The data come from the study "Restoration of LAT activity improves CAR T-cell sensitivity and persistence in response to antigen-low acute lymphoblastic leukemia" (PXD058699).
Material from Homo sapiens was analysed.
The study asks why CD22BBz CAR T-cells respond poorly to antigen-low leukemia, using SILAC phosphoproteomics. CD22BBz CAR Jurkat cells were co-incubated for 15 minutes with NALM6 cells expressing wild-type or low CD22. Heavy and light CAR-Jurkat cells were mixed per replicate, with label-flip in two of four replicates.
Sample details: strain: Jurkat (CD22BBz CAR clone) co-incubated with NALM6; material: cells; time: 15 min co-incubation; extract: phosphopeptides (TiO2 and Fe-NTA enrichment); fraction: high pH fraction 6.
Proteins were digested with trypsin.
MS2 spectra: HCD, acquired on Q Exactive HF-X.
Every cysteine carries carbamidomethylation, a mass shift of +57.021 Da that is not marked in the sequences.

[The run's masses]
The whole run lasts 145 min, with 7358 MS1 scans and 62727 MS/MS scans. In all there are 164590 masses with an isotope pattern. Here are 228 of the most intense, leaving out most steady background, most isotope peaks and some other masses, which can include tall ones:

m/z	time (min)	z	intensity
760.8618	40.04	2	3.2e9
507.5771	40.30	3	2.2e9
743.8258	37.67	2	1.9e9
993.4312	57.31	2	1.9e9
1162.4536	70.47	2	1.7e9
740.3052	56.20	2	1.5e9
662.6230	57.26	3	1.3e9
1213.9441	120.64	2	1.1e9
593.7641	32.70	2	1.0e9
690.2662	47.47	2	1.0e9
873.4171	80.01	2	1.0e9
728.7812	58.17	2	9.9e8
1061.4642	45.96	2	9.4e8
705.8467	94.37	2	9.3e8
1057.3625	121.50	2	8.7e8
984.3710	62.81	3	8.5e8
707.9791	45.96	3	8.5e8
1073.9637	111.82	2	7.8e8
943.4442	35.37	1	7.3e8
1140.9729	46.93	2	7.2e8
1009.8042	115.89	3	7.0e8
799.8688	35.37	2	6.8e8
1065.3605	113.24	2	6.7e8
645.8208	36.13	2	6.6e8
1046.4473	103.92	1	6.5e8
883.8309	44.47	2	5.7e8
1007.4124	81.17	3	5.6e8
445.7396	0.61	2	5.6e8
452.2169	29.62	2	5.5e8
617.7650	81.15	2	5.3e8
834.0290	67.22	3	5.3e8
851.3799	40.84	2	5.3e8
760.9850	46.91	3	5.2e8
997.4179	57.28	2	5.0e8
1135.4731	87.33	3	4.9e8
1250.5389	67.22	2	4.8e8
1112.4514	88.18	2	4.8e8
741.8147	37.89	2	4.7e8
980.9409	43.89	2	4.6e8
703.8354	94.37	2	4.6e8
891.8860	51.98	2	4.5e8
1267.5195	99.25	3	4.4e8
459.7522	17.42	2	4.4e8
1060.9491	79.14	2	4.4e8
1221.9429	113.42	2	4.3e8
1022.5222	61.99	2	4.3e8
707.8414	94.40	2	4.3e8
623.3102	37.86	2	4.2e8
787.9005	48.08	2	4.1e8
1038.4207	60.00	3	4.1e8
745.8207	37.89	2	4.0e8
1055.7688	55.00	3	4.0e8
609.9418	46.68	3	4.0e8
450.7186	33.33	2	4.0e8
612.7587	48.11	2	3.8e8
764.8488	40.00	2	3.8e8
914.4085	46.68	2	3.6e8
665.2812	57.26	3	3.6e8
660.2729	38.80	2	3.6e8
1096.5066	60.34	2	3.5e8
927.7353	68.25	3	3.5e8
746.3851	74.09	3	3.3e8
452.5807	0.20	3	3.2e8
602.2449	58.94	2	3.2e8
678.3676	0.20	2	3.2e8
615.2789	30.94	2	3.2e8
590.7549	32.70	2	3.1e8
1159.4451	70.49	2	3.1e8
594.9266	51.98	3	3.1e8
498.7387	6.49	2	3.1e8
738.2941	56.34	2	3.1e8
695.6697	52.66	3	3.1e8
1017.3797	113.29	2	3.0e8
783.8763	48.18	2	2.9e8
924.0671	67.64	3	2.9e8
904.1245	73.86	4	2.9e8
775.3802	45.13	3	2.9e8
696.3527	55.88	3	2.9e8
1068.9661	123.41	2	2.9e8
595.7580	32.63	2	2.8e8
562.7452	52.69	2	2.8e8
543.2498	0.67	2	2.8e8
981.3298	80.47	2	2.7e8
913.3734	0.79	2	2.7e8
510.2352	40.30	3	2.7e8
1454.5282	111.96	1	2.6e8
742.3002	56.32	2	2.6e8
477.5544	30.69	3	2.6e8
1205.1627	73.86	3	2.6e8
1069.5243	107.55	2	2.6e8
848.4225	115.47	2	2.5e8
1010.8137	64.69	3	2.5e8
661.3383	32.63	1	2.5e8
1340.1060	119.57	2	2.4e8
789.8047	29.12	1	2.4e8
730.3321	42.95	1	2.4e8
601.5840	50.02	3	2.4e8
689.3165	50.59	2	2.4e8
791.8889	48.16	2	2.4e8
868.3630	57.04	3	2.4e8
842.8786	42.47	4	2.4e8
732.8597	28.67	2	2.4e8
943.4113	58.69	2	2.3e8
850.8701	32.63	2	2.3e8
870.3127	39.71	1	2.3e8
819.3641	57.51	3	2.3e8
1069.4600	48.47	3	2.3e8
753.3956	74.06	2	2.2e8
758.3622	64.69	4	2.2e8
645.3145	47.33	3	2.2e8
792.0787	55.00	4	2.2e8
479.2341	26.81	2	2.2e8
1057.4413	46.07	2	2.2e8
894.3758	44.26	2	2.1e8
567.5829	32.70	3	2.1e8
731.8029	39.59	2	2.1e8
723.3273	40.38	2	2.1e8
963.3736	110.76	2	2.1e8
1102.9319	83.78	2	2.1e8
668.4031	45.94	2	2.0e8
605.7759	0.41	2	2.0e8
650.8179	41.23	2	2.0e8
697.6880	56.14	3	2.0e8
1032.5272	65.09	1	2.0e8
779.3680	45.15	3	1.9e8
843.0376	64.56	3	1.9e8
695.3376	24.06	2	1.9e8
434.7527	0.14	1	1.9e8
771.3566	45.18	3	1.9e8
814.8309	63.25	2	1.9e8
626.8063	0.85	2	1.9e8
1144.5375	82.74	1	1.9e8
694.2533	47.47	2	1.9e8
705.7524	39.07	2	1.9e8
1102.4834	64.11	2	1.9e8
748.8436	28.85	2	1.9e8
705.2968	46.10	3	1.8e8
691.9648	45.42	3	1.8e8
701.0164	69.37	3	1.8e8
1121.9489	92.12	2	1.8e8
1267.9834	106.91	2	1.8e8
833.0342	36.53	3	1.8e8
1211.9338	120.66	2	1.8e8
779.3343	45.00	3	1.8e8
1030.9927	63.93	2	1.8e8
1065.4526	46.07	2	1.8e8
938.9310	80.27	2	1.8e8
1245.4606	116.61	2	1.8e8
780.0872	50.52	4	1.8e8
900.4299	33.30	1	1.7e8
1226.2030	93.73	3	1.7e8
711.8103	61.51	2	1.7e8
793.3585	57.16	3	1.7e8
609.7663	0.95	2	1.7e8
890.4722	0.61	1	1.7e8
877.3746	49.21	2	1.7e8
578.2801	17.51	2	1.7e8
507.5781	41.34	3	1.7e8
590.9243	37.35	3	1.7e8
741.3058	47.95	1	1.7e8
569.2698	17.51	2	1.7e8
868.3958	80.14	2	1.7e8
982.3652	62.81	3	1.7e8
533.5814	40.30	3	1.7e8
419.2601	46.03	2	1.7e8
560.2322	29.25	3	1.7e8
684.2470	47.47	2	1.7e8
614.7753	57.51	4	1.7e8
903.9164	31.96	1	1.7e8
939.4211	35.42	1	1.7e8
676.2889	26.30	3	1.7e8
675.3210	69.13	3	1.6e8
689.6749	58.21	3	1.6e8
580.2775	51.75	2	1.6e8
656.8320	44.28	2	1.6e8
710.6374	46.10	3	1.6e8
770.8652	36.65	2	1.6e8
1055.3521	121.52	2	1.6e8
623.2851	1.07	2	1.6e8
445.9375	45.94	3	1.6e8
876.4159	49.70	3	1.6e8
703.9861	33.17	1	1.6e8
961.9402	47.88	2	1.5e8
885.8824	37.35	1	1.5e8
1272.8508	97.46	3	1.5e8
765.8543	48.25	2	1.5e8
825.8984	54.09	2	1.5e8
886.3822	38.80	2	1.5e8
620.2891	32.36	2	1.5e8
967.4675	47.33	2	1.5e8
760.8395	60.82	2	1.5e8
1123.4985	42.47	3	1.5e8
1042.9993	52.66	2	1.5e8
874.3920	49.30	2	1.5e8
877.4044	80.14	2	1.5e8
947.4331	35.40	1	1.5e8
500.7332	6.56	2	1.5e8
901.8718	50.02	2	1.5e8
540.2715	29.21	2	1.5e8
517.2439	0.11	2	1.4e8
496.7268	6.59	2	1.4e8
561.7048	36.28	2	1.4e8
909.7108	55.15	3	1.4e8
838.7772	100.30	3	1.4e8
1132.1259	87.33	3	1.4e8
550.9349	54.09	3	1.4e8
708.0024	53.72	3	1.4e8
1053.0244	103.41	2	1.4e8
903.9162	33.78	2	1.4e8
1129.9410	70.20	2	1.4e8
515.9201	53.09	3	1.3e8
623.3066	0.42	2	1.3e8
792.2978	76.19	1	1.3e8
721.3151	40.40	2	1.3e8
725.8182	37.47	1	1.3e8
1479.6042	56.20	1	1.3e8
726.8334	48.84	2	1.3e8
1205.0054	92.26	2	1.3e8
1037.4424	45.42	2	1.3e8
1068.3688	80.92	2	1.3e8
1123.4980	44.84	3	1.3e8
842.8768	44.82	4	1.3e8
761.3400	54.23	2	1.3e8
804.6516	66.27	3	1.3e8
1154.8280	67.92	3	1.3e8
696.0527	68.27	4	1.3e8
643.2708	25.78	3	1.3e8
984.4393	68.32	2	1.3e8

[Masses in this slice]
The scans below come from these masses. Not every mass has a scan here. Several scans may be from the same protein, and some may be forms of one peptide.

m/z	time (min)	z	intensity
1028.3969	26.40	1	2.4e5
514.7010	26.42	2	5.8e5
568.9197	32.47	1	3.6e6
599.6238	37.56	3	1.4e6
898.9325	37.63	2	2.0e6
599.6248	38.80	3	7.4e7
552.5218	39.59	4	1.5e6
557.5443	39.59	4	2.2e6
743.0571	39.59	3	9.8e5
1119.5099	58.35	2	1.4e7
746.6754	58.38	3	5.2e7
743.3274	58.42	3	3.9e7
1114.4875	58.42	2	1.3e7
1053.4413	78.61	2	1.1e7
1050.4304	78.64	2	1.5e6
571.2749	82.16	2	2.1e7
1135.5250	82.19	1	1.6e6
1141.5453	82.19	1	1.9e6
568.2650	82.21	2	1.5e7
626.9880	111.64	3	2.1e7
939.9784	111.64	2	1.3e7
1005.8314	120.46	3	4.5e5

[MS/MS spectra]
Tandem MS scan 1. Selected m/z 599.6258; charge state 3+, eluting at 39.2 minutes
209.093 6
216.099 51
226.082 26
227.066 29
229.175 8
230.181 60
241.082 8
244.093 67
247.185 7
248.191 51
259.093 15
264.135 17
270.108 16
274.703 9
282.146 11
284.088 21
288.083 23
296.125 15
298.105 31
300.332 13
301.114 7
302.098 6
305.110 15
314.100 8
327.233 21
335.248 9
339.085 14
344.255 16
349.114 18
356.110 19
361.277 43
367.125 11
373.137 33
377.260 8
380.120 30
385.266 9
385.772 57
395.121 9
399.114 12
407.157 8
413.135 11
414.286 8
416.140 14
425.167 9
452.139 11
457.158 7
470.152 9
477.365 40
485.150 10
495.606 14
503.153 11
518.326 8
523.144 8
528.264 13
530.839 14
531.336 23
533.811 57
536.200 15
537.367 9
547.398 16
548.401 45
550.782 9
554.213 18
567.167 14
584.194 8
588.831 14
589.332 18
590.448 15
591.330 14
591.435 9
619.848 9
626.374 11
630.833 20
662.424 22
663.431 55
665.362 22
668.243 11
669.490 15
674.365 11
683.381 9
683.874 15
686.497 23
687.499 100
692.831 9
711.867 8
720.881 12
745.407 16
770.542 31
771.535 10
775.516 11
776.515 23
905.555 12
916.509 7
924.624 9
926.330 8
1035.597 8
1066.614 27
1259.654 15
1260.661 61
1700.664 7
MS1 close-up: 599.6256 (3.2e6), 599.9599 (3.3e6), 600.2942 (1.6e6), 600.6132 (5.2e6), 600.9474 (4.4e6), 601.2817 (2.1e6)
Marked peaks: [(361.28, "y3 +PLK(+4)"), (590.45, "y5 +PK(+4)"), (687.50, "y6 +P"), (344.26, "y6++"), (1066.61, "y9 +PTT(ph)"), (533.81, "y9++"), (683.87, "y12++ +GDQ"), (770.54, "y7-H3PO4"), (385.77, "y7-H3PO4++"), (588.83, "y10-H2O++"), (589.33, "y10-NH3++"), (298.11, "b3-H2O"), (413.14, "b4-H2O"), (470.15, "b5-H2O"), (284.09, "GED-H2O internal"), (288.08, "DGD internal"), (301.11, "GDQ internal"), (302.10, "GED internal"), (327.23, "PPK(+4) internal"), (380.12, "PTT(ph) internal"), (416.14, "DGDQ internal"), (537.37, "PPK(+4)PL internal")]
Proposed peptide: EGEDGDQPTT(ph)PPK(+4)PLK(+4) (confidence 70%)

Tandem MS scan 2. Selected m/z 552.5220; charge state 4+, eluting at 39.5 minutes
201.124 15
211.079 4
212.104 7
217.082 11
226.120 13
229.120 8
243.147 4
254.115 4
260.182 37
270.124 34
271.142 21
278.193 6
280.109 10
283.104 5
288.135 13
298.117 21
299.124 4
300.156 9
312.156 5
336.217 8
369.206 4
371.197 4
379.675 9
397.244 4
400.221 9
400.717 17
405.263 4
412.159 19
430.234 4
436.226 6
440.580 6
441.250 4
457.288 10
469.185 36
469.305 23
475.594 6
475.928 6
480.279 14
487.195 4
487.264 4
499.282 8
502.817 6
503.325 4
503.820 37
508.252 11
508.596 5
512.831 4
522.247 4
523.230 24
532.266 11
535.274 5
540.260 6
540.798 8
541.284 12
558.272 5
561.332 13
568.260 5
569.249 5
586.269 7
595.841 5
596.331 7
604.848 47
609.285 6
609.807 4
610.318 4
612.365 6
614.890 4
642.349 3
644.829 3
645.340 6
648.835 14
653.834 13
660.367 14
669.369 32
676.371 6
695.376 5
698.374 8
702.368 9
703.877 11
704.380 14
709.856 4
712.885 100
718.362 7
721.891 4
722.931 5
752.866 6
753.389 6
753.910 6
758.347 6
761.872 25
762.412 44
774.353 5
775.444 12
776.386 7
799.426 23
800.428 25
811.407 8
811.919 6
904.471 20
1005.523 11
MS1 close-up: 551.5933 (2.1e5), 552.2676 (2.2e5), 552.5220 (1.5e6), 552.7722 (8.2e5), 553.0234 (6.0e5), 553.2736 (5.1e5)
Marked peaks: [(457.29, "y4"), (469.31, "y8++"), (610.32, "y10++ +DS(ph)"), (653.83, "y11++ +S"), (436.23, "y11+++"), (718.36, "y12++ +E"), (761.87, "y13++ +S"), (508.25, "y13+++"), (811.41, "y14++ +V"), (487.20, "b4"), (586.27, "b5 +V"), (503.82, "y9-H3PO4++"), (561.33, "y10-H3PO4++"), (604.85, "y11-H3PO4++"), (644.83, "y11-H2O++"), (669.37, "y12-H3PO4++"), (712.89, "y13-H3PO4++"), (752.87, "y13-H2O++"), (762.41, "y14-H3PO4++"), (298.12, "b2-H2O"), (412.16, "b3-H2O"), (469.19, "b4-H2O"), (568.26, "b5-H2O"), (288.14, "a2"), (558.27, "a5"), (217.08, "SE internal"), (271.14, "NGV internal")]
Proposed peptide: EWNGVVSESDS(ph)PVKRPGRK (confidence 99%)

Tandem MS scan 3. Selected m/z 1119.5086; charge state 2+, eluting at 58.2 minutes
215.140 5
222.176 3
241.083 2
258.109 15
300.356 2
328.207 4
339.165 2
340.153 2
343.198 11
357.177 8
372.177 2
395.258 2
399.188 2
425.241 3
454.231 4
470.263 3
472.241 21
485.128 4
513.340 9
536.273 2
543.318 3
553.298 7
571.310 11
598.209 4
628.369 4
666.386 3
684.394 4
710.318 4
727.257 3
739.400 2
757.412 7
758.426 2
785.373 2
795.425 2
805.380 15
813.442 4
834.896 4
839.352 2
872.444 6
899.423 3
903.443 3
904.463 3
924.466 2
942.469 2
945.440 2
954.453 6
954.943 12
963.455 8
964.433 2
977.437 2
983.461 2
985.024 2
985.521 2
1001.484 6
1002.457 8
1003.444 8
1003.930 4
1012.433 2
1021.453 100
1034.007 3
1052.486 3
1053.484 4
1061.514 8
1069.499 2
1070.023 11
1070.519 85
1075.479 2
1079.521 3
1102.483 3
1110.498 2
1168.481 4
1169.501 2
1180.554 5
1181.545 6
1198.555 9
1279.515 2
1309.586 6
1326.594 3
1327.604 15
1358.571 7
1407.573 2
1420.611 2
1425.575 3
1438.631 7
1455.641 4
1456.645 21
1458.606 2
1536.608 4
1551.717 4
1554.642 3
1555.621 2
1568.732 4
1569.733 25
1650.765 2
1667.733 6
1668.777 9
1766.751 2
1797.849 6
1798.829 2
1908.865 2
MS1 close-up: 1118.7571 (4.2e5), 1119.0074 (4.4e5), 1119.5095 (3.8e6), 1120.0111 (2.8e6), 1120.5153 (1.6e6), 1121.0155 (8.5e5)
Marked peaks: [(222.18, "y2 +AK(+4)"), (513.34, "y4 +R(+6)E"), (628.37, "y5 +D"), (757.41, "y6 +E"), (872.44, "y7 +D"), (1001.48, "y8 +E"), (1168.48, "y9 +S(ph)"), (1425.58, "y11 +EQ"), (1554.64, "y12 +E"), (1012.43, "y16++"), (215.14, "b2 +TI"), (343.20, "b3 +Q"), (472.24, "b4 +E"), (571.31, "b5 +V"), (684.39, "b6 +L"), (813.44, "b7 +E"), (942.47, "b8 +E"), (739.40, "y6-H2O"), (983.46, "y8-H2O"), (1198.56, "y10-H3PO4"), (1279.52, "y10-NH3"), (1327.60, "y11-H3PO4"), (1407.57, "y11-H2O"), (1456.65, "y12-H3PO4"), (1536.61, "y12-H2O"), (1569.73, "y13-H3PO4"), (785.37, "y13-H3PO4++"), (834.90, "y14-H3PO4++"), (1797.85, "y15-H3PO4"), (899.42, "y15-H3PO4++"), (963.46, "y16-H3PO4++"), (1003.44, "y16-H2O++"), (1003.93, "y16-NH3++"), (454.23, "b4-H2O"), (553.30, "b5-H2O"), (666.39, "b6-H2O"), (795.43, "b7-H2O"), (924.47, "b8-H2O"), (543.32, "a5"), (1110.50, "precursor-H2O++"), (258.11, "QE internal"), (339.17, "QEV-H2O internal"), (357.18, "QEV internal"), (372.18, "LEE internal"), (470.26, "IQEV internal")]
Proposed peptide: TIQEVLEEQS(ph)EDEDR(+6)EAK(+4) (confidence 99%)

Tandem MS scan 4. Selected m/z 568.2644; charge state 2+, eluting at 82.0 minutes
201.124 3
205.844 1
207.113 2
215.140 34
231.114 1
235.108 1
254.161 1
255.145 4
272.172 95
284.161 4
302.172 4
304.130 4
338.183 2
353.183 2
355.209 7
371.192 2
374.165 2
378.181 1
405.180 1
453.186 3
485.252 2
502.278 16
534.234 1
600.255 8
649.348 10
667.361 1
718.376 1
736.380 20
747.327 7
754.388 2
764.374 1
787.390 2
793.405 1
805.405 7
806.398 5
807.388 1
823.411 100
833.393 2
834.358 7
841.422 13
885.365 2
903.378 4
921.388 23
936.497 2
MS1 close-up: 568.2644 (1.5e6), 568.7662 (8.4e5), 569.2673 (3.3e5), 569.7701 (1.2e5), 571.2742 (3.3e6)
Marked peaks: [(272.17, "y2 +PR"), (453.19, "y3 +T(ph)"), (600.26, "y4 +F"), (747.33, "y5 +F"), (374.17, "y5++"), (834.36, "y6 +S"), (921.39, "y7 +S"), (215.14, "b2 +TL"), (302.17, "b3 +S"), (254.16, "y2-H2O"), (255.15, "y2-NH3"), (355.21, "y3-H3PO4"), (502.28, "y4-H3PO4"), (649.35, "y5-H3PO4"), (736.38, "y6-H3PO4"), (823.41, "y7-H3PO4"), (903.38, "y7-H2O"), (936.50, "y8-H3PO4"), (284.16, "b3-H2O"), (371.19, "b4-H2O"), (201.12, "LS internal"), (207.11, "SF-CO internal"), (235.11, "SF internal")]
Proposed peptide: TLSSFFT(ph)PR (confidence 99%)

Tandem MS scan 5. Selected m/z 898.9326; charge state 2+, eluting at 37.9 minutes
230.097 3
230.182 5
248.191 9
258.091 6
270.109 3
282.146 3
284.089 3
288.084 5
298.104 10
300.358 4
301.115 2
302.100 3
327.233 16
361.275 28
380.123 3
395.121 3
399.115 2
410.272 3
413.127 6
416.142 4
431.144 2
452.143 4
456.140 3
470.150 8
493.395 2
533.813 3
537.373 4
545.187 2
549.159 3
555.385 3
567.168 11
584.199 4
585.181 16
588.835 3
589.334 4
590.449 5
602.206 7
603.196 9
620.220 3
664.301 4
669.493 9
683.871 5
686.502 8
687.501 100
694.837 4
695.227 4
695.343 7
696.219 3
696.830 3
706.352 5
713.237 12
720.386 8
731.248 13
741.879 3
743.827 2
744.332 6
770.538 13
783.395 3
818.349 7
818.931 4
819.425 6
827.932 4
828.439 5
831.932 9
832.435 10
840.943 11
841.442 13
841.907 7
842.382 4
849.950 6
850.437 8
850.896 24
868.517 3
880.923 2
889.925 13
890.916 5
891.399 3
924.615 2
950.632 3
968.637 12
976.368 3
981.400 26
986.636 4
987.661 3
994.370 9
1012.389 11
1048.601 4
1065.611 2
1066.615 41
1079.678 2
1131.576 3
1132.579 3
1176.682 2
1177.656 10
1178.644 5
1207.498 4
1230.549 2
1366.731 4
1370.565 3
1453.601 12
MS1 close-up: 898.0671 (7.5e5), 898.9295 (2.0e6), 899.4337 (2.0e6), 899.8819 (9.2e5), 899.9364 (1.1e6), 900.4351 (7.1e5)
Marked peaks: [(361.28, "y3 +PLK(+4)"), (493.40, "y4 +K(+4)"), (590.45, "y5 +P"), (687.50, "y6 +P"), (868.52, "y7 +T(ph)"), (1066.62, "y9 +PT"), (533.81, "y9++"), (1366.73, "y12 +GDQ"), (683.87, "y12++"), (431.14, "b4"), (603.20, "b6 +GD"), (731.25, "b7 +Q"), (770.54, "y7-H3PO4"), (968.64, "y9-H3PO4"), (1048.60, "y9-H2O"), (1177.66, "y10-NH3"), (588.84, "y10-H2O++"), (589.33, "y10-NH3++"), (298.10, "b3-H2O"), (413.13, "b4-H2O"), (470.15, "b5-H2O"), (585.18, "b6-H2O"), (713.24, "b7-H2O"), (1012.39, "b10-H3PO4"), (849.95, "precursor-H3PO4++"), (889.93, "precursor-H2O++"), (230.18, "PK(+4) internal"), (284.09, "GED-H2O internal"), (288.08, "DGD internal"), (301.12, "GDQ internal"), (302.10, "GED internal"), (327.23, "PPK(+4) internal"), (380.12, "PTT(ph) internal"), (416.14, "DGDQ internal"), (537.37, "PPK(+4)PL internal"), (706.35, "PTT(ph)PPK(+4) internal")]
Proposed peptide: EGEDGDQPTT(ph)PPK(+4)PLK(+4) (confidence 98%)

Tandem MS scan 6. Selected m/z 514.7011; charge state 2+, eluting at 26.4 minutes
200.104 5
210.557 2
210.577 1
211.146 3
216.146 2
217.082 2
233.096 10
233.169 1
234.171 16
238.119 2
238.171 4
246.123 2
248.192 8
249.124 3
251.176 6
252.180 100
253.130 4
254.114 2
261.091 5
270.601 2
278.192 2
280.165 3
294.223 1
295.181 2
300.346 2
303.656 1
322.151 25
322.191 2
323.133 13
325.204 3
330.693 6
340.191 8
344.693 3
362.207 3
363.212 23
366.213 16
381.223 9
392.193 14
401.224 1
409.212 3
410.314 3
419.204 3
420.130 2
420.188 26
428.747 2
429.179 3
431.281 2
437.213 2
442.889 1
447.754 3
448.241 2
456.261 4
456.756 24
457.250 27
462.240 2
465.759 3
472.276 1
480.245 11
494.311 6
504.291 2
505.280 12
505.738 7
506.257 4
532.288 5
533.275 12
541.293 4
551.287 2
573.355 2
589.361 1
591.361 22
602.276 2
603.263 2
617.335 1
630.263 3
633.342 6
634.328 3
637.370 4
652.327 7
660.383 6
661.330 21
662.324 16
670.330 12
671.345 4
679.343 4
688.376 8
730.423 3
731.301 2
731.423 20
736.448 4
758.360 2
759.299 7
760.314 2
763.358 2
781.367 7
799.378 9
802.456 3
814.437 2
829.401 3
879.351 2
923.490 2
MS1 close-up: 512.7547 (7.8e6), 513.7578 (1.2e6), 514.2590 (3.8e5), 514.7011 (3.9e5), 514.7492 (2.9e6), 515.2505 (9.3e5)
Marked peaks: [(238.17, "y2 +SK(+4)"), (325.20, "y3 +S"), (472.28, "y4 +F"), (261.09, "b2 +ME"), (541.29, "y5-H3PO4"), (670.33, "y6-H3PO4"), (799.38, "y7-H3PO4"), (879.35, "y7-H2O"), (233.10, "a2")]
Proposed peptide: MEES(ph)FSSK(+4) (confidence 85%)

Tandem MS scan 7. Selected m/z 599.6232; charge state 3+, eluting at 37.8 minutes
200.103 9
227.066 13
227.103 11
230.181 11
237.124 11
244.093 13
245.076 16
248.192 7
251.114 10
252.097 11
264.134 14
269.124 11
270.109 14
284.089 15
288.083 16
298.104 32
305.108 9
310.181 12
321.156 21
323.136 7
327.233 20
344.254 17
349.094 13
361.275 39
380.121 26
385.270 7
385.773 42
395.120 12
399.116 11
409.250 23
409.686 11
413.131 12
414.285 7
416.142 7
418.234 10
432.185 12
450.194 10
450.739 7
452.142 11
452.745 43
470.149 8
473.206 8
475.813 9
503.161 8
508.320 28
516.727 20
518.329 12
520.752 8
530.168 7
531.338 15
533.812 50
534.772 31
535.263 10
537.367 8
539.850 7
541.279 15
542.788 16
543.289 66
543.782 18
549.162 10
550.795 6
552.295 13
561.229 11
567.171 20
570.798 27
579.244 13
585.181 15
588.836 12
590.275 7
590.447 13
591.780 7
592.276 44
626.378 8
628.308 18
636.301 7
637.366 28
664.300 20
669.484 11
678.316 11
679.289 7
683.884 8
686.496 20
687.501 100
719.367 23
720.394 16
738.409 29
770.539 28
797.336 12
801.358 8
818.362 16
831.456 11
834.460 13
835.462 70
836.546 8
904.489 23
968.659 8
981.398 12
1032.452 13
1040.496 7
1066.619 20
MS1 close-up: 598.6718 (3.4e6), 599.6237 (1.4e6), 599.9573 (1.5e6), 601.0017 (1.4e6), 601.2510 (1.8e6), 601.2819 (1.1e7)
Same neutral mass as scan 5, in a different charge state and at about the same time. The peaks in common include that scan's y3, y5, y6, y9 and y9++.
Marked peaks: [(361.28, "y3 +PLK(+4)"), (590.45, "y5 +PK(+4)"), (687.50, "y6 +P"), (344.25, "y6++"), (1066.62, "y9 +PTT(ph)"), (533.81, "y9++"), (770.54, "y7-H3PO4"), (385.77, "y7-H3PO4++"), (588.84, "y10-H2O++"), (298.10, "b3-H2O"), (413.13, "b4-H2O"), (470.15, "b5-H2O"), (585.18, "b6-H2O"), (288.08, "DGD internal"), (327.23, "PPK(+4) internal"), (380.12, "PTT(ph) internal"), (416.14, "DGDQ internal"), (537.37, "PPK(+4)PL internal")]
Proposed peptide: EGEDGDQPTT(ph)PPK(+4)PLK(+4) (confidence 60%)

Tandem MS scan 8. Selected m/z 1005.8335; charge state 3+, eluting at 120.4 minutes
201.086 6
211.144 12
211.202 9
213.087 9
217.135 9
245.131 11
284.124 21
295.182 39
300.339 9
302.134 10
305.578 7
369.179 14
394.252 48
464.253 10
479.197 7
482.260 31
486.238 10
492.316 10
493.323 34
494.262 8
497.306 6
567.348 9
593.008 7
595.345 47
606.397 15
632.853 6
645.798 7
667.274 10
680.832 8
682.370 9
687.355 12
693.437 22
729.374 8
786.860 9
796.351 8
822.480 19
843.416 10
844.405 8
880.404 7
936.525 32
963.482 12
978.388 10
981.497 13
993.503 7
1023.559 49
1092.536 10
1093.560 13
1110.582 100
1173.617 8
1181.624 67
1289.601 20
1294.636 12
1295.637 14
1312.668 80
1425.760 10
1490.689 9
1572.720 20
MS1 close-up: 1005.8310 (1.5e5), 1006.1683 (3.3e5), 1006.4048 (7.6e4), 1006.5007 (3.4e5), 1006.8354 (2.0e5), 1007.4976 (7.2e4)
Marked peaks: [(295.18, "y2 +NR(+6)"), (394.25, "y3 +V"), (493.32, "y4 +V"), (606.40, "y5 +L"), (693.44, "y6 +S"), (822.48, "y7 +E"), (936.53, "y8 +N"), (1023.56, "y9 +S"), (1110.58, "y10 +S"), (1181.62, "y11 +A"), (1312.67, "y12 +M"), (1425.76, "y13 +I"), (482.26, "b5"), (595.35, "b6 +I"), (682.37, "b7 +S"), (1289.60, "b12"), (1093.56, "y10-NH3"), (1294.64, "y12-H2O"), (1295.64, "y12-NH3"), (464.25, "b5-H2O"), (981.50, "b10-H3PO4"), (1572.72, "b15-H2O"), (567.35, "a6"), (201.09, "AE internal"), (211.14, "PI internal"), (245.13, "IM internal"), (284.12, "AET-H2O internal"), (302.13, "AET internal"), (369.18, "DGPV internal")]
Proposed peptide: IDGPVISEST(ph)PIAETIMASSNESLVVNR(+6) (confidence 50%) / IDGPVISES(ph)TPIAETIMASSNESLVVNR(+6) (confidence 40%)

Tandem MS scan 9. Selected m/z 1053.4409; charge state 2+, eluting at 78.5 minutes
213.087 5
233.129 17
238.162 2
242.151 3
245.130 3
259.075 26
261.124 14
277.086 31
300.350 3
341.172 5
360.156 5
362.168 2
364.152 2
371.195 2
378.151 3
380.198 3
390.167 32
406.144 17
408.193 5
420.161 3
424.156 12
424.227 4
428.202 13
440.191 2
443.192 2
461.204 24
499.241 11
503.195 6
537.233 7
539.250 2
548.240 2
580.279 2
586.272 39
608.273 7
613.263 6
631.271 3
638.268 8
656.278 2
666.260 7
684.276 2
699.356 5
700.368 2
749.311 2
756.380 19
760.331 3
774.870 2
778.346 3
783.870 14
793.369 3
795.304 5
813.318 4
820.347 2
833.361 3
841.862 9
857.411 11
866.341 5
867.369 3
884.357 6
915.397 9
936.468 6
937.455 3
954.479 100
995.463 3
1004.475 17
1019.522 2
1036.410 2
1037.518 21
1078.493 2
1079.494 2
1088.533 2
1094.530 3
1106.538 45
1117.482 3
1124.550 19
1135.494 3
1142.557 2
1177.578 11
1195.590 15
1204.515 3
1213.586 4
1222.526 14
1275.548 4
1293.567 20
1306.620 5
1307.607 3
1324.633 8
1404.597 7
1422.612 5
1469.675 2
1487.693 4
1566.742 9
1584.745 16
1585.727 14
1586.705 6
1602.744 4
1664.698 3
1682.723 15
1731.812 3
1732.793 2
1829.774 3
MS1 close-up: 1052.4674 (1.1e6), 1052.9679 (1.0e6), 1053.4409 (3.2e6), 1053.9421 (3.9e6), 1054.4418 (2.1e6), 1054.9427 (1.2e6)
Marked peaks: [(341.17, "y2 +CR(+6)"), (428.20, "y3 +S"), (499.24, "y4 +A"), (586.27, "y5 +S"), (699.36, "y6 +I"), (756.38, "y7 +G"), (954.48, "y9 +PT"), (1135.49, "y10 +T(ph)"), (1222.53, "y11 +S"), (1293.57, "y12 +A"), (1422.61, "y13 +E"), (1682.72, "y15 +PY"), (841.86, "y15++"), (1829.77, "y16 +F"), (915.40, "y16++"), (277.09, "b2 +EM(ox)"), (424.16, "b3 +F"), (684.28, "b5 +PY"), (813.32, "b6 +E"), (884.36, "b7 +A"), (936.47, "y9-H2O"), (937.46, "y9-NH3"), (1037.52, "y10-H3PO4"), (1117.48, "y10-H2O"), (1124.55, "y11-H3PO4"), (1204.52, "y11-H2O"), (1195.59, "y12-H3PO4"), (1275.55, "y12-H2O"), (1324.63, "y13-H3PO4"), (1404.60, "y13-H2O"), (1487.69, "y14-H3PO4"), (1584.75, "y15-H3PO4"), (1664.70, "y15-H2O"), (833.36, "y15-NH3++"), (1731.81, "y16-H3PO4"), (213.09, "b2-CH4SO"), (259.08, "b2-H2O"), (360.16, "b3-CH4SO"), (406.14, "b3-H2O"), (503.20, "b4-H2O"), (666.26, "b5-H2O"), (749.31, "b6-CH4SO"), (795.30, "b6-H2O"), (866.34, "b7-H2O"), (656.28, "a5"), (233.13, "PY-CO internal"), (245.13, "FP internal"), (261.12, "PY internal"), (364.15, "YEA internal"), (390.17, "PYE internal"), (408.19, "FPY internal"), (461.20, "PYEA internal"), (537.23, "FPYE internal"), (548.24, "PYEAS internal")]
Proposed peptide: EM(ox)FPYEAST(ph)PTGISASCR(+6) (confidence 99%)

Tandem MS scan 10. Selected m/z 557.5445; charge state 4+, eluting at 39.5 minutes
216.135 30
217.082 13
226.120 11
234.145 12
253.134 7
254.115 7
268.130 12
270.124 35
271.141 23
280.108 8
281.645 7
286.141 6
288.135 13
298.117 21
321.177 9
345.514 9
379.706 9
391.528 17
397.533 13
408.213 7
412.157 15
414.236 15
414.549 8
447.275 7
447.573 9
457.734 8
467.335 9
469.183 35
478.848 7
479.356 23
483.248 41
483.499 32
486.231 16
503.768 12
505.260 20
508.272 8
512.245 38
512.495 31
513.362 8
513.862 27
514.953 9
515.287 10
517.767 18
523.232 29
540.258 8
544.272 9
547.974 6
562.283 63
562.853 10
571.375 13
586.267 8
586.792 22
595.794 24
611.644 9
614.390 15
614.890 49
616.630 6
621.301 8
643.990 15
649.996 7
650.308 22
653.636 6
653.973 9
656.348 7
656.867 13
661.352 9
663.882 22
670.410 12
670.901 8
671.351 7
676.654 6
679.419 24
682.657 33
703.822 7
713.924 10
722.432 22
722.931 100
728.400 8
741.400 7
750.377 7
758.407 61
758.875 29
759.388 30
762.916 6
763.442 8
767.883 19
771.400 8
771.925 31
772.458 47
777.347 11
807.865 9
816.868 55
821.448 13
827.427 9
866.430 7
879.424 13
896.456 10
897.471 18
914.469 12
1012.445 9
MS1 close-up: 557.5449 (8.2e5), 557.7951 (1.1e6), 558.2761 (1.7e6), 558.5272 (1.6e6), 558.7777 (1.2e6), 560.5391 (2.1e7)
Relative to scan 2, the neutral mass is about 20.09 Da heavier. Shared peaks include scan 2's b5. Shifted by that mass, divided by the ion's charge: scan 2's y8++ to 479.36, y11++ to 663.88, y12++ to 728.40, y13++ to 771.93, y13+++ to 514.95.
Marked peaks: [(467.34, "y4"), (479.36, "y8++"), (562.85, "y9++ +S(ph)"), (663.88, "y11++ +SD"), (728.40, "y12++ +E"), (771.93, "y13++ +S"), (514.95, "y13+++"), (821.45, "y14++ +V"), (547.97, "y14+++"), (586.27, "b5"), (513.86, "y9-H3PO4++"), (571.38, "y10-H3PO4++"), (614.89, "y11-H3PO4++"), (679.42, "y12-H3PO4++"), (722.93, "y13-H3PO4++"), (762.92, "y13-H2O++"), (772.46, "y14-H3PO4++"), (298.12, "b2-H2O"), (412.16, "b3-H2O"), (469.18, "b4-H2O"), (288.14, "a2"), (271.14, "NGV internal"), (515.29, "y13+++ isotope")]
Proposed peptide: EWNGVVSESDS(ph)PVK(+4)R(+6)PGR(+6)K(+4) (confidence 90%)

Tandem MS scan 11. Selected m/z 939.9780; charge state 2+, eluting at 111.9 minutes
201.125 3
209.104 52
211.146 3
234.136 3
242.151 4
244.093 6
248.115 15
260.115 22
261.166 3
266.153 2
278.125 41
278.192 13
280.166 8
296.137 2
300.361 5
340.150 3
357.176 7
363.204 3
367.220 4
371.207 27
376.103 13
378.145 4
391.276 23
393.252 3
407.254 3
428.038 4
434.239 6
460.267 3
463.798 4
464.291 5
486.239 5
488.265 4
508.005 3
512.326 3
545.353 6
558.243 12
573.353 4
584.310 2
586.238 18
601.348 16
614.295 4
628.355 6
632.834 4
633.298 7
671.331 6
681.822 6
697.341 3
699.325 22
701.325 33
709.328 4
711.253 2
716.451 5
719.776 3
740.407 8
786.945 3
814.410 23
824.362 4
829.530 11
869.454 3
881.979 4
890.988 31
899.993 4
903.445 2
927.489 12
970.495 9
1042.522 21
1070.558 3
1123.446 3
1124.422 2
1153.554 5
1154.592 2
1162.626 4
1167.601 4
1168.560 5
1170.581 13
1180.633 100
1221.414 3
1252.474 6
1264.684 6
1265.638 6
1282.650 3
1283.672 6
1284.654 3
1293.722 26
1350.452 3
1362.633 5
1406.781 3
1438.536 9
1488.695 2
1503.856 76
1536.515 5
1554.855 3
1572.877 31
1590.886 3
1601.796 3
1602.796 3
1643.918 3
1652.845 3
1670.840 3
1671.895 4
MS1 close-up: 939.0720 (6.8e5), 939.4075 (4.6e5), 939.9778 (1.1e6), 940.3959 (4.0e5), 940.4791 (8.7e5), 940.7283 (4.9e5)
Marked peaks: [(278.19, "y2 +PR(+6)"), (391.28, "y3 +I"), (740.41, "y6 +FSD"), (869.45, "y7 +E"), (970.50, "y8 +T"), (1180.63, "y10 +PI"), (1293.72, "y11 +L"), (1503.86, "y13 +PI"), (1670.84, "y14 +S(ph)"), (209.10, "b2 +HA"), (376.10, "b3 +S(ph)"), (586.24, "b5 +PI"), (699.33, "b6 +L"), (1488.70, "b13"), (261.17, "y2-NH3"), (1162.63, "y10-H2O"), (1572.88, "y14-H3PO4"), (1652.85, "y14-H2O"), (786.95, "y14-H3PO4++"), (1643.92, "y15-H3PO4"), (278.13, "b3-H3PO4"), (488.27, "b5-H3PO4"), (601.35, "b6-H3PO4"), (558.24, "a5"), (671.33, "a6"), (890.99, "precursor-H3PO4++"), (211.15, "PI internal"), (378.15, "S(ph)PI internal")]
Proposed peptide: HAS(ph)PILPITEFSDIPR(+6) (confidence 99%)

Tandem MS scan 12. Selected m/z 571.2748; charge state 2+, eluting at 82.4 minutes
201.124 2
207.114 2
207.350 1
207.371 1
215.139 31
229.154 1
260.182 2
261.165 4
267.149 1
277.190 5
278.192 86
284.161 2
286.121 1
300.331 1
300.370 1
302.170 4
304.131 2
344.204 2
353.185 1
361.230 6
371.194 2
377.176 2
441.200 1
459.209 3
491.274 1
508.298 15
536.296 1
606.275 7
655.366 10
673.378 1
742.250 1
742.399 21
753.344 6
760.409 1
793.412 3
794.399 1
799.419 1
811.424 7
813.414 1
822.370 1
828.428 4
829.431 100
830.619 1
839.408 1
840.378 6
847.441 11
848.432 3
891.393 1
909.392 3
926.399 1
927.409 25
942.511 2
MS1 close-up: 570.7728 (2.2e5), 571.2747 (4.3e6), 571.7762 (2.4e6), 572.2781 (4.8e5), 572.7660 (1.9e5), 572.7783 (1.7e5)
Relative to scan 4, the neutral mass is about 6.02 Da heavier. The peaks in common include scan 4's b2 and b3. Moved by the same mass, divided by the ion's charge: scan 4's y2 to 278.19, y3 to 459.21, y4 to 606.28, y5 to 753.34, y5++ to 377.18.
Marked peaks: [(278.19, "y2 +PR(+6)"), (459.21, "y3 +T(ph)"), (606.28, "y4 +F"), (753.34, "y5 +F"), (377.18, "y5++"), (840.38, "y6 +S"), (927.41, "y7 +S"), (215.14, "b2 +TL"), (302.17, "b3 +S"), (260.18, "y2-H2O"), (261.17, "y2-NH3"), (361.23, "y3-H3PO4"), (441.20, "y3-H2O"), (508.30, "y4-H3PO4"), (655.37, "y5-H3PO4"), (742.40, "y6-H3PO4"), (822.37, "y6-H2O"), (829.43, "y7-H3PO4"), (909.39, "y7-H2O"), (942.51, "y8-H3PO4"), (284.16, "b3-H2O"), (371.19, "b4-H2O"), (201.12, "LS internal")]
Proposed peptide: TLSSFFT(ph)PR(+6) (confidence 99%)

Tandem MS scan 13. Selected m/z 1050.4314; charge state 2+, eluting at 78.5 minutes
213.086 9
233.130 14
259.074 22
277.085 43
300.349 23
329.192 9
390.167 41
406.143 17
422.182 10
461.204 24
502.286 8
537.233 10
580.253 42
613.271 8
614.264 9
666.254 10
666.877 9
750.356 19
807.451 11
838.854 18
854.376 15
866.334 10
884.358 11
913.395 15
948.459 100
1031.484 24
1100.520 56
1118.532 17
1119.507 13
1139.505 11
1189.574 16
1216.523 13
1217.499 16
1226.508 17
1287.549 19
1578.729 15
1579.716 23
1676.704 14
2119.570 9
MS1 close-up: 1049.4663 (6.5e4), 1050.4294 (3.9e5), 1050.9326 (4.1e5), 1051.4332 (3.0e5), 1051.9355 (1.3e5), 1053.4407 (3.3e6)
Relative to scan 9, this peptide measures about 6.02 Da lighter. Recurring here: scan 9's b2 and b7. Shifted by that mass: scan 9's y3 to 422.18, y5 to 580.25, y7 to 750.36, y9 to 948.46, y11 to 1216.52.
Marked peaks: [(422.18, "y3 +SCR"), (580.25, "y5 +SA"), (750.36, "y7 +GI"), (948.46, "y9 +PT"), (1216.52, "y11 +ST(ph)"), (1287.55, "y12 +A"), (1676.70, "y15 +PYE"), (838.85, "y15++"), (277.09, "b2 +EM(ox)"), (884.36, "b7"), (1031.48, "y10-H3PO4"), (1118.53, "y11-H3PO4"), (1189.57, "y12-H3PO4"), (1578.73, "y15-H3PO4"), (213.09, "b2-CH4SO"), (259.07, "b2-H2O"), (406.14, "b3-H2O"), (666.25, "b5-H2O"), (866.33, "b7-H2O"), (390.17, "PYE internal"), (461.20, "PYEA internal"), (537.23, "FPYE internal")]
Proposed peptide: EM(ox)FPYEAST(ph)PTGISASCR (confidence 95%)

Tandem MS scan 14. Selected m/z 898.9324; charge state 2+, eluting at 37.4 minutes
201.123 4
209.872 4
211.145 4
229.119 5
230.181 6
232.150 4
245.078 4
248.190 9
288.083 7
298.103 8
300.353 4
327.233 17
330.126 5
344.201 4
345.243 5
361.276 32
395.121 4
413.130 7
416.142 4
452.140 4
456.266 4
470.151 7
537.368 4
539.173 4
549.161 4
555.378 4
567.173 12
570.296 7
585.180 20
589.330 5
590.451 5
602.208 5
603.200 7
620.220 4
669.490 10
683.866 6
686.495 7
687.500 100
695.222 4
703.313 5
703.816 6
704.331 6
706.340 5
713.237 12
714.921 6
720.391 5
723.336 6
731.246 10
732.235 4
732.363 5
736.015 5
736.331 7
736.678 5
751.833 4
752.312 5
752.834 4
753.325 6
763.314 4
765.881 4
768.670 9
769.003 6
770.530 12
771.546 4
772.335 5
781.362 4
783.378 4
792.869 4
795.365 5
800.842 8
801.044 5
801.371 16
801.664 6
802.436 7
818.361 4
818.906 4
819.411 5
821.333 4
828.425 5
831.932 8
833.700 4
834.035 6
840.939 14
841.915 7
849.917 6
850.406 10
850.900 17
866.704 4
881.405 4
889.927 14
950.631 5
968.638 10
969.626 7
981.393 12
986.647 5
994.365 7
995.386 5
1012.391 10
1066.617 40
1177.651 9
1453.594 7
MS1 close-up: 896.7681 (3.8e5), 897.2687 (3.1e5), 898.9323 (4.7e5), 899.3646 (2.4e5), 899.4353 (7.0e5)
The same precursor as scan 5 and at about the same time. Shared peaks include that scan's b7, y3, y5, y6, y9 and y12++.
Marked peaks: [(361.28, "y3 +PLK(+4)"), (590.45, "y5 +PK(+4)"), (687.50, "y6 +P"), (1066.62, "y9 +PTT(ph)"), (683.87, "y12++ +GDQ"), (731.25, "b7"), (770.53, "y7-H3PO4"), (968.64, "y9-H3PO4"), (1177.65, "y10-NH3"), (589.33, "y10-NH3++"), (298.10, "b3-H2O"), (413.13, "b4-H2O"), (470.15, "b5-H2O"), (585.18, "b6-H2O"), (713.24, "b7-H2O"), (1012.39, "b10-H3PO4"), (889.93, "precursor-H2O++"), (288.08, "DGD internal"), (327.23, "PPK(+4) internal"), (416.14, "DGDQ internal"), (537.37, "PPK(+4)PL internal")]
Proposed peptide: EGEDGDQPTT(ph)PPK(+4)PLK(+4) (confidence 90%)

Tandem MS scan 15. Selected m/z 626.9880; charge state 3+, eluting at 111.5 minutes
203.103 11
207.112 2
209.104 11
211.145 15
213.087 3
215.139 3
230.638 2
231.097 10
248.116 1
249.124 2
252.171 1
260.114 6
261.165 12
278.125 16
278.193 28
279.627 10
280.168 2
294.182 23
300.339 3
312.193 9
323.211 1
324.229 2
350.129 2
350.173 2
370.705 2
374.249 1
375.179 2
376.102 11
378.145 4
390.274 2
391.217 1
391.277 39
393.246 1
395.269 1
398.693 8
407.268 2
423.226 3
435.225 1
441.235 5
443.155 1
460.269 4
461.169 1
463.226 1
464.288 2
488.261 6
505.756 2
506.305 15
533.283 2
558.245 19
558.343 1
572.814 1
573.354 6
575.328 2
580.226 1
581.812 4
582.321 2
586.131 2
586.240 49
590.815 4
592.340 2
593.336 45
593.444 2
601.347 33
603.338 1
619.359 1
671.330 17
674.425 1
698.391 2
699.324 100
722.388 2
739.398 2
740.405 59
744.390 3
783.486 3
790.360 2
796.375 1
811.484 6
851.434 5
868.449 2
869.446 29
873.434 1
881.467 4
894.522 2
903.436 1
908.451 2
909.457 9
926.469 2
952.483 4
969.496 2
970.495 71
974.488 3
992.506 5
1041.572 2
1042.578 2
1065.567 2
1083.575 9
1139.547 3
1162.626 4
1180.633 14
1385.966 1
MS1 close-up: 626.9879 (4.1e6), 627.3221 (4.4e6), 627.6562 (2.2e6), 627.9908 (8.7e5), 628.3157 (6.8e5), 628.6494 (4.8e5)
The same neutral mass as scan 11, at another charge and at about the same time. The peaks in common include scan 11's b5, b6, y2, y3, y6, y7, y8 and y10.
Marked peaks: [(278.19, "y2 +PR(+6)"), (391.28, "y3 +I"), (506.31, "y4 +D"), (593.34, "y5 +S"), (740.41, "y6 +F"), (370.71, "y6++"), (869.45, "y7 +E"), (435.23, "y7++"), (970.50, "y8 +T"), (1083.58, "y9 +I"), (1180.63, "y10 +P"), (590.82, "y10++"), (209.10, "b2 +HA"), (376.10, "b3 +S(ph)"), (586.24, "b5 +PI"), (699.32, "b6 +L"), (796.38, "b7 +P"), (398.69, "b7++"), (909.46, "b8 +I"), (505.76, "b9++ +T"), (1139.55, "b10 +E"), (261.17, "y2-NH3"), (374.25, "y3-NH3"), (575.33, "y5-H2O"), (722.39, "y6-H2O"), (851.43, "y7-H2O"), (952.48, "y8-H2O"), (1065.57, "y9-H2O"), (533.28, "y9-H2O++"), (1162.63, "y10-H2O"), (581.81, "y10-H2O++"), (278.13, "b3-H3PO4"), (375.18, "b4-H3PO4"), (488.26, "b5-H3PO4"), (601.35, "b6-H3PO4"), (811.48, "b8-H3PO4"), (992.51, "b9-H2O"), (1041.57, "b10-H3PO4"), (558.25, "a5"), (671.33, "a6"), (881.47, "a8"), (203.10, "TE-CO internal"), (211.15, "PI internal"), (213.09, "TE-H2O internal"), (215.14, "IT internal"), (231.10, "TE internal"), (294.18, "PIT-H2O internal"), (312.19, "PIT internal"), (324.23, "PIL internal"), (378.15, "S(ph)PI internal"), (441.24, "PITE internal"), (1042.58, "b10-H3PO4 isotope")]
Proposed peptide: HAS(ph)PILPITEFSDIPR(+6) (confidence 99%)

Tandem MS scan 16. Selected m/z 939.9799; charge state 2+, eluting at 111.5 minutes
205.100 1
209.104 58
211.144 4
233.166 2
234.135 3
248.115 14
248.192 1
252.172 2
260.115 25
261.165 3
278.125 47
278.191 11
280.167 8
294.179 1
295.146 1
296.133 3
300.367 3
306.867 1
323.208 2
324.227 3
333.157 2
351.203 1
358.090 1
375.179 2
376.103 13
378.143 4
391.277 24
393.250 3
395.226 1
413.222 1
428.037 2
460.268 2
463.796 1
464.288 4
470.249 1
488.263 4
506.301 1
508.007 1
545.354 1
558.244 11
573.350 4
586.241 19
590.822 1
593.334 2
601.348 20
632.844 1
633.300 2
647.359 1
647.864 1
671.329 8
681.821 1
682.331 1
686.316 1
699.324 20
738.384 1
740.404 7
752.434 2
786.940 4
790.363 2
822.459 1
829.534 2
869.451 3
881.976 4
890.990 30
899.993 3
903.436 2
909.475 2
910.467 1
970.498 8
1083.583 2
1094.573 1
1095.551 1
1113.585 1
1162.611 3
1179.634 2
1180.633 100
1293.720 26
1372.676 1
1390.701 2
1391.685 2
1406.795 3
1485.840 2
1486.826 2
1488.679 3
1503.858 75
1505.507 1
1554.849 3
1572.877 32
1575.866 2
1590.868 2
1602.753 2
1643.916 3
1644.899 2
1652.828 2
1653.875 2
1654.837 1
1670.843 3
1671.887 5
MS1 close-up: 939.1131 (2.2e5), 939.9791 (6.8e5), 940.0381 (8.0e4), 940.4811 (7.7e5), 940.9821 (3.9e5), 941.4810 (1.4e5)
Same neutral mass as scan 15, at another charge and at about the same time. Shared peaks include that scan's y4, y5, y6, y7, y8, y9, y10 and y10++.
Marked peaks: [(278.19, "y2 +PR(+6)"), (391.28, "y3 +I"), (506.30, "y4 +D"), (593.33, "y5 +S"), (740.40, "y6 +F"), (869.45, "y7 +E"), (970.50, "y8 +T"), (1083.58, "y9 +I"), (1180.63, "y10 +P"), (590.82, "y10++"), (1293.72, "y11 +L"), (647.36, "y11++"), (1406.80, "y12 +I"), (1503.86, "y13 +P"), (752.43, "y13++"), (1670.84, "y14 +S(ph)"), (209.10, "b2 +HA"), (376.10, "b3 +S(ph)"), (586.24, "b5 +PI"), (699.32, "b6 +L"), (909.48, "b8 +PI"), (1488.68, "b13"), (261.17, "y2-NH3"), (1162.61, "y10-H2O"), (1485.84, "y13-H2O"), (1486.83, "y13-NH3"), (1572.88, "y14-H3PO4"), (1652.83, "y14-H2O"), (786.94, "y14-H3PO4++"), (1643.92, "y15-H3PO4"), (822.46, "y15-H3PO4++"), (278.13, "b3-H3PO4"), (358.09, "b3-H2O"), (375.18, "b4-H3PO4"), (488.26, "b5-H3PO4"), (601.35, "b6-H3PO4"), (1390.70, "b13-H3PO4"), (558.24, "a5"), (671.33, "a6"), (890.99, "precursor-H3PO4++"), (211.14, "PI internal"), (324.23, "PIL internal"), (378.14, "S(ph)PI internal"), (647.86, "y11++ isotope")]
Proposed peptide: HAS(ph)PILPITEFSDIPR(+6) (confidence 99%)

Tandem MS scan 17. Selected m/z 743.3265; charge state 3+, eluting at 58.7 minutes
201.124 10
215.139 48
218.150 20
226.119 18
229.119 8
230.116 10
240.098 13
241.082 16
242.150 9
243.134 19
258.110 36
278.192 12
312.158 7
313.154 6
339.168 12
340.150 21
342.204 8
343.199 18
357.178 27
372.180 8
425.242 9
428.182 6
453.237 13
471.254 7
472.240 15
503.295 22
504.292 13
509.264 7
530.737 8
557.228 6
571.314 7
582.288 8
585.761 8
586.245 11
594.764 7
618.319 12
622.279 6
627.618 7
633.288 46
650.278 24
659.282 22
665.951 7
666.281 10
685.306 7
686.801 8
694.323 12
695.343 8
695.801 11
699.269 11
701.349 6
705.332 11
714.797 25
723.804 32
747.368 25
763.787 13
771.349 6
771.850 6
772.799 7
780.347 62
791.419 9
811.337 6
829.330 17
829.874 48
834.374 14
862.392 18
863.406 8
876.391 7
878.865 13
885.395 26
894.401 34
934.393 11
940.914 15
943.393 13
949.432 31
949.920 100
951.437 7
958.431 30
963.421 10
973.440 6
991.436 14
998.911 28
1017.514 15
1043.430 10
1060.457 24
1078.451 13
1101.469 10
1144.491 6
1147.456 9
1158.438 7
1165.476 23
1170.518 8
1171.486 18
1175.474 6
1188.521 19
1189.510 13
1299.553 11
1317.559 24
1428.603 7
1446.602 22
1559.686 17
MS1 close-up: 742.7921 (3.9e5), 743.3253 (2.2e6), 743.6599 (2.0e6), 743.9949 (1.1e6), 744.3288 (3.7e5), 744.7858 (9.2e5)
Against scan 3, this peptide measures about 10.04 Da lighter. The peaks in common include that scan's b2, b3, b4 and b5. Moved by the same mass: that scan's y4 to 503.30, y5 to 618.32, y6 to 747.37, y7 to 862.39, y8 to 991.44.
Marked peaks: [(218.15, "y2 +AK"), (503.30, "y4 +RE"), (618.32, "y5 +D"), (747.37, "y6 +E"), (862.39, "y7 +D"), (991.44, "y8 +E"), (1158.44, "y9 +S(ph)"), (772.80, "y12++ +EEQ"), (829.33, "y13++ +L"), (878.87, "y14++ +V"), (943.39, "y15++ +E"), (215.14, "b2 +TI"), (343.20, "b3 +Q"), (472.24, "b4 +E"), (571.31, "b5 +V"), (201.12, "y2-NH3"), (1060.46, "y9-H3PO4"), (530.74, "y9-H3PO4++"), (1188.52, "y10-H3PO4"), (594.76, "y10-H3PO4++"), (1317.56, "y11-H3PO4"), (659.28, "y11-H3PO4++"), (699.27, "y11-H2O++"), (1446.60, "y12-H3PO4"), (723.80, "y12-H3PO4++"), (763.79, "y12-H2O++"), (1559.69, "y13-H3PO4"), (780.35, "y13-H3PO4++"), (829.87, "y14-H3PO4++"), (894.40, "y15-H3PO4++"), (934.39, "y15-H2O++"), (958.43, "y16-H3PO4++"), (998.91, "y16-NH3++"), (229.12, "EV internal"), (230.12, "QE-CO internal"), (240.10, "QE-H2O internal"), (242.15, "IQ internal"), (243.13, "LE internal"), (258.11, "QE internal"), (339.17, "QEV-H2O internal"), (342.20, "EVL internal"), (357.18, "QEV internal"), (372.18, "LEE internal")]
Proposed peptide: TIQEVLEEQS(ph)EDEDREAK (confidence 99%)

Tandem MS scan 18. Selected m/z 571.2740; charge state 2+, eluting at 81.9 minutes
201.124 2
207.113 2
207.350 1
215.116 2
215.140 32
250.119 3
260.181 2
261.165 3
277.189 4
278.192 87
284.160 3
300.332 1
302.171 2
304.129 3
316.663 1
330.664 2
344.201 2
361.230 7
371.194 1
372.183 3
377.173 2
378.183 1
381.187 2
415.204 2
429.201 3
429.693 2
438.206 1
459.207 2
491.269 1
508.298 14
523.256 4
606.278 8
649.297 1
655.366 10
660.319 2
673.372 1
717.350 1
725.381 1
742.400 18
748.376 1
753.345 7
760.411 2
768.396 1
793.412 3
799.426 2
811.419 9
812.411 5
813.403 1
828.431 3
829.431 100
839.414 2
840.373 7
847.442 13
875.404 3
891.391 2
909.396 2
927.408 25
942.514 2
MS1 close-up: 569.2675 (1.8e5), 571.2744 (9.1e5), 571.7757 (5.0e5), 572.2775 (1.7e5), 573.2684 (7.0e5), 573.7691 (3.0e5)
Same precursor as scan 12 and at about the same time. Shared peaks include scan 12's b3, y2, y3, y4, y5, y5++, y6 and y7.
Marked peaks: [(278.19, "y2 +PR(+6)"), (459.21, "y3 +T(ph)"), (606.28, "y4 +F"), (753.35, "y5 +F"), (377.17, "y5++"), (840.37, "y6 +S"), (927.41, "y7 +S"), (215.14, "b2 +TL"), (302.17, "b3 +S"), (260.18, "y2-H2O"), (261.17, "y2-NH3"), (361.23, "y3-H3PO4"), (508.30, "y4-H3PO4"), (655.37, "y5-H3PO4"), (742.40, "y6-H3PO4"), (829.43, "y7-H3PO4"), (909.40, "y7-H2O"), (942.51, "y8-H3PO4"), (284.16, "b3-H2O"), (371.19, "b4-H2O"), (201.12, "LS internal")]
Proposed peptide: TLSSFFT(ph)PR(+6) (confidence 99%)

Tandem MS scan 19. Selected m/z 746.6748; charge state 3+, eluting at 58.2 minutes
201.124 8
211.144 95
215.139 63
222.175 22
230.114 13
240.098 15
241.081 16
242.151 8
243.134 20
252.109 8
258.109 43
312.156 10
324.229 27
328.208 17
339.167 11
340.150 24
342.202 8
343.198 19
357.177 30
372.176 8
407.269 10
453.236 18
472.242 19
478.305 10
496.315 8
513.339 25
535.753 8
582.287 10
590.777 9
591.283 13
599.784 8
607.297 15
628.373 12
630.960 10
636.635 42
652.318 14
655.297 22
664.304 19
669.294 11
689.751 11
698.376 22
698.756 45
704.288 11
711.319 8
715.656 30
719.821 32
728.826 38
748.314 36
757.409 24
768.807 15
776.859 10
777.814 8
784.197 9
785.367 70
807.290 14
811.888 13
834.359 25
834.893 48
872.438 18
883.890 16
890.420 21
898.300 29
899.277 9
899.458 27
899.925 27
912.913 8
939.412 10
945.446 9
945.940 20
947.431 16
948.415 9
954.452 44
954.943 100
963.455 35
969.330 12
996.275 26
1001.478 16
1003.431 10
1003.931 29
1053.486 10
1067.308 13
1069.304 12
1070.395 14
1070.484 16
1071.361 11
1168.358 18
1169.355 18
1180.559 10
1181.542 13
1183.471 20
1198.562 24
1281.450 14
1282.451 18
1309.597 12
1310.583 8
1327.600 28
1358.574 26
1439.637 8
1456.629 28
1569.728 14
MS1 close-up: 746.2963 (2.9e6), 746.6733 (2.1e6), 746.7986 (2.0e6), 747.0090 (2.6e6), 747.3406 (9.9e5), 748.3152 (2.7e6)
Same neutral mass as scan 3, in a different charge state and at about the same time. Recurring here: that scan's b3, b4, y2, y4, y5, y6, y7 and y8.
Marked peaks: [(222.18, "y2 +AK(+4)"), (513.34, "y4 +R(+6)E"), (628.37, "y5 +D"), (757.41, "y6 +E"), (872.44, "y7 +D"), (1001.48, "y8 +E"), (777.81, "y12++"), (834.36, "y13++ +L"), (883.89, "y14++ +V"), (948.42, "y15++ +E"), (215.14, "b2 +TI"), (343.20, "b3 +Q"), (472.24, "b4 +E"), (496.32, "y4-NH3"), (535.75, "y9-H3PO4++"), (1198.56, "y10-H3PO4"), (599.78, "y10-H3PO4++"), (1327.60, "y11-H3PO4"), (664.30, "y11-H3PO4++"), (704.29, "y11-H2O++"), (728.83, "y12-H3PO4++"), (768.81, "y12-H2O++"), (1569.73, "y13-H3PO4"), (785.37, "y13-H3PO4++"), (939.41, "y15-H2O++"), (963.46, "y16-H3PO4++"), (1003.43, "y16-H2O++"), (1003.93, "y16-NH3++"), (339.17, "QEV-H2O internal"), (342.20, "EVL internal"), (357.18, "QEV internal"), (372.18, "LEE internal")]
Proposed peptide: TIQEVLEEQS(ph)EDEDR(+6)EAK(+4) (confidence 99%)

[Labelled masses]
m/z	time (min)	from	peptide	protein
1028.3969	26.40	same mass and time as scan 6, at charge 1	MEES(ph)FSSK(+4)	TMPO
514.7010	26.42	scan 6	MEES(ph)FSSK(+4)	TMPO
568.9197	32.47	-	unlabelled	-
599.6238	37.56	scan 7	EGEDGDQPTT(ph)PPK(+4)PLK(+4) (uncertain)	LIG1, if the peptide is right
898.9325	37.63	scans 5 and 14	EGEDGDQPTT(ph)PPK(+4)PLK(+4)	LIG1
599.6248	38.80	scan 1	EGEDGDQPTT(ph)PPK(+4)PLK(+4) (uncertain)	LIG1, if the peptide is right
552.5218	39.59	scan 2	EWNGVVSESDS(ph)PVKRPGRK	LIG1
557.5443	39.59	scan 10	EWNGVVSESDS(ph)PVK(+4)R(+6)PGR(+6)K(+4)	LIG1
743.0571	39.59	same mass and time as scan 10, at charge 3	EWNGVVSESDS(ph)PVK(+4)R(+6)PGR(+6)K(+4)	LIG1
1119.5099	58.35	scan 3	TIQEVLEEQS(ph)EDEDR(+6)EAK(+4)	LIG1
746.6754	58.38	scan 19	TIQEVLEEQS(ph)EDEDR(+6)EAK(+4)	LIG1
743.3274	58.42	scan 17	TIQEVLEEQS(ph)EDEDREAK	LIG1
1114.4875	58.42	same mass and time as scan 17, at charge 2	TIQEVLEEQS(ph)EDEDREAK	LIG1
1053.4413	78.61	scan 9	EM(ox)FPYEAST(ph)PTGISASCR(+6)	TMPO
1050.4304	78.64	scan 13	EM(ox)FPYEAST(ph)PTGISASCR	TMPO
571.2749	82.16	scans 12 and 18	TLSSFFT(ph)PR(+6)	LIG1
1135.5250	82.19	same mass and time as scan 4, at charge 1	TLSSFFT(ph)PR	LIG1
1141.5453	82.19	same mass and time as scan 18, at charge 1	TLSSFFT(ph)PR(+6)	LIG1
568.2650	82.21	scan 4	TLSSFFT(ph)PR	LIG1
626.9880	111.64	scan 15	HAS(ph)PILPITEFSDIPR(+6)	TMPO
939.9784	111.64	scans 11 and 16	HAS(ph)PILPITEFSDIPR(+6)	TMPO
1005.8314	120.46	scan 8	IDGPVISEST(ph)PIAETIMASSNESLVVNR(+6) (site uncertain)	TMPO

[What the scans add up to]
- Scans 2, 3, 4, 5, 10, 12, 14, 17, 18 and 19: 4 peptides of DNA ligase 1 (LIG1, P18858). These scans cover residues 41-59, 132-149, 174-189 and 227-235 of its 919 residues. Scans 1 and 7 may belong here too.
- Scans 6, 8, 9, 11, 13, 15 and 16: 4 peptides of Lamina-associated polypeptide 2, isoforms beta/gamma (TMPO, P42167). These scans cover residues 270-297, 304-319, 347-364 and 382-389 of its 454 residues.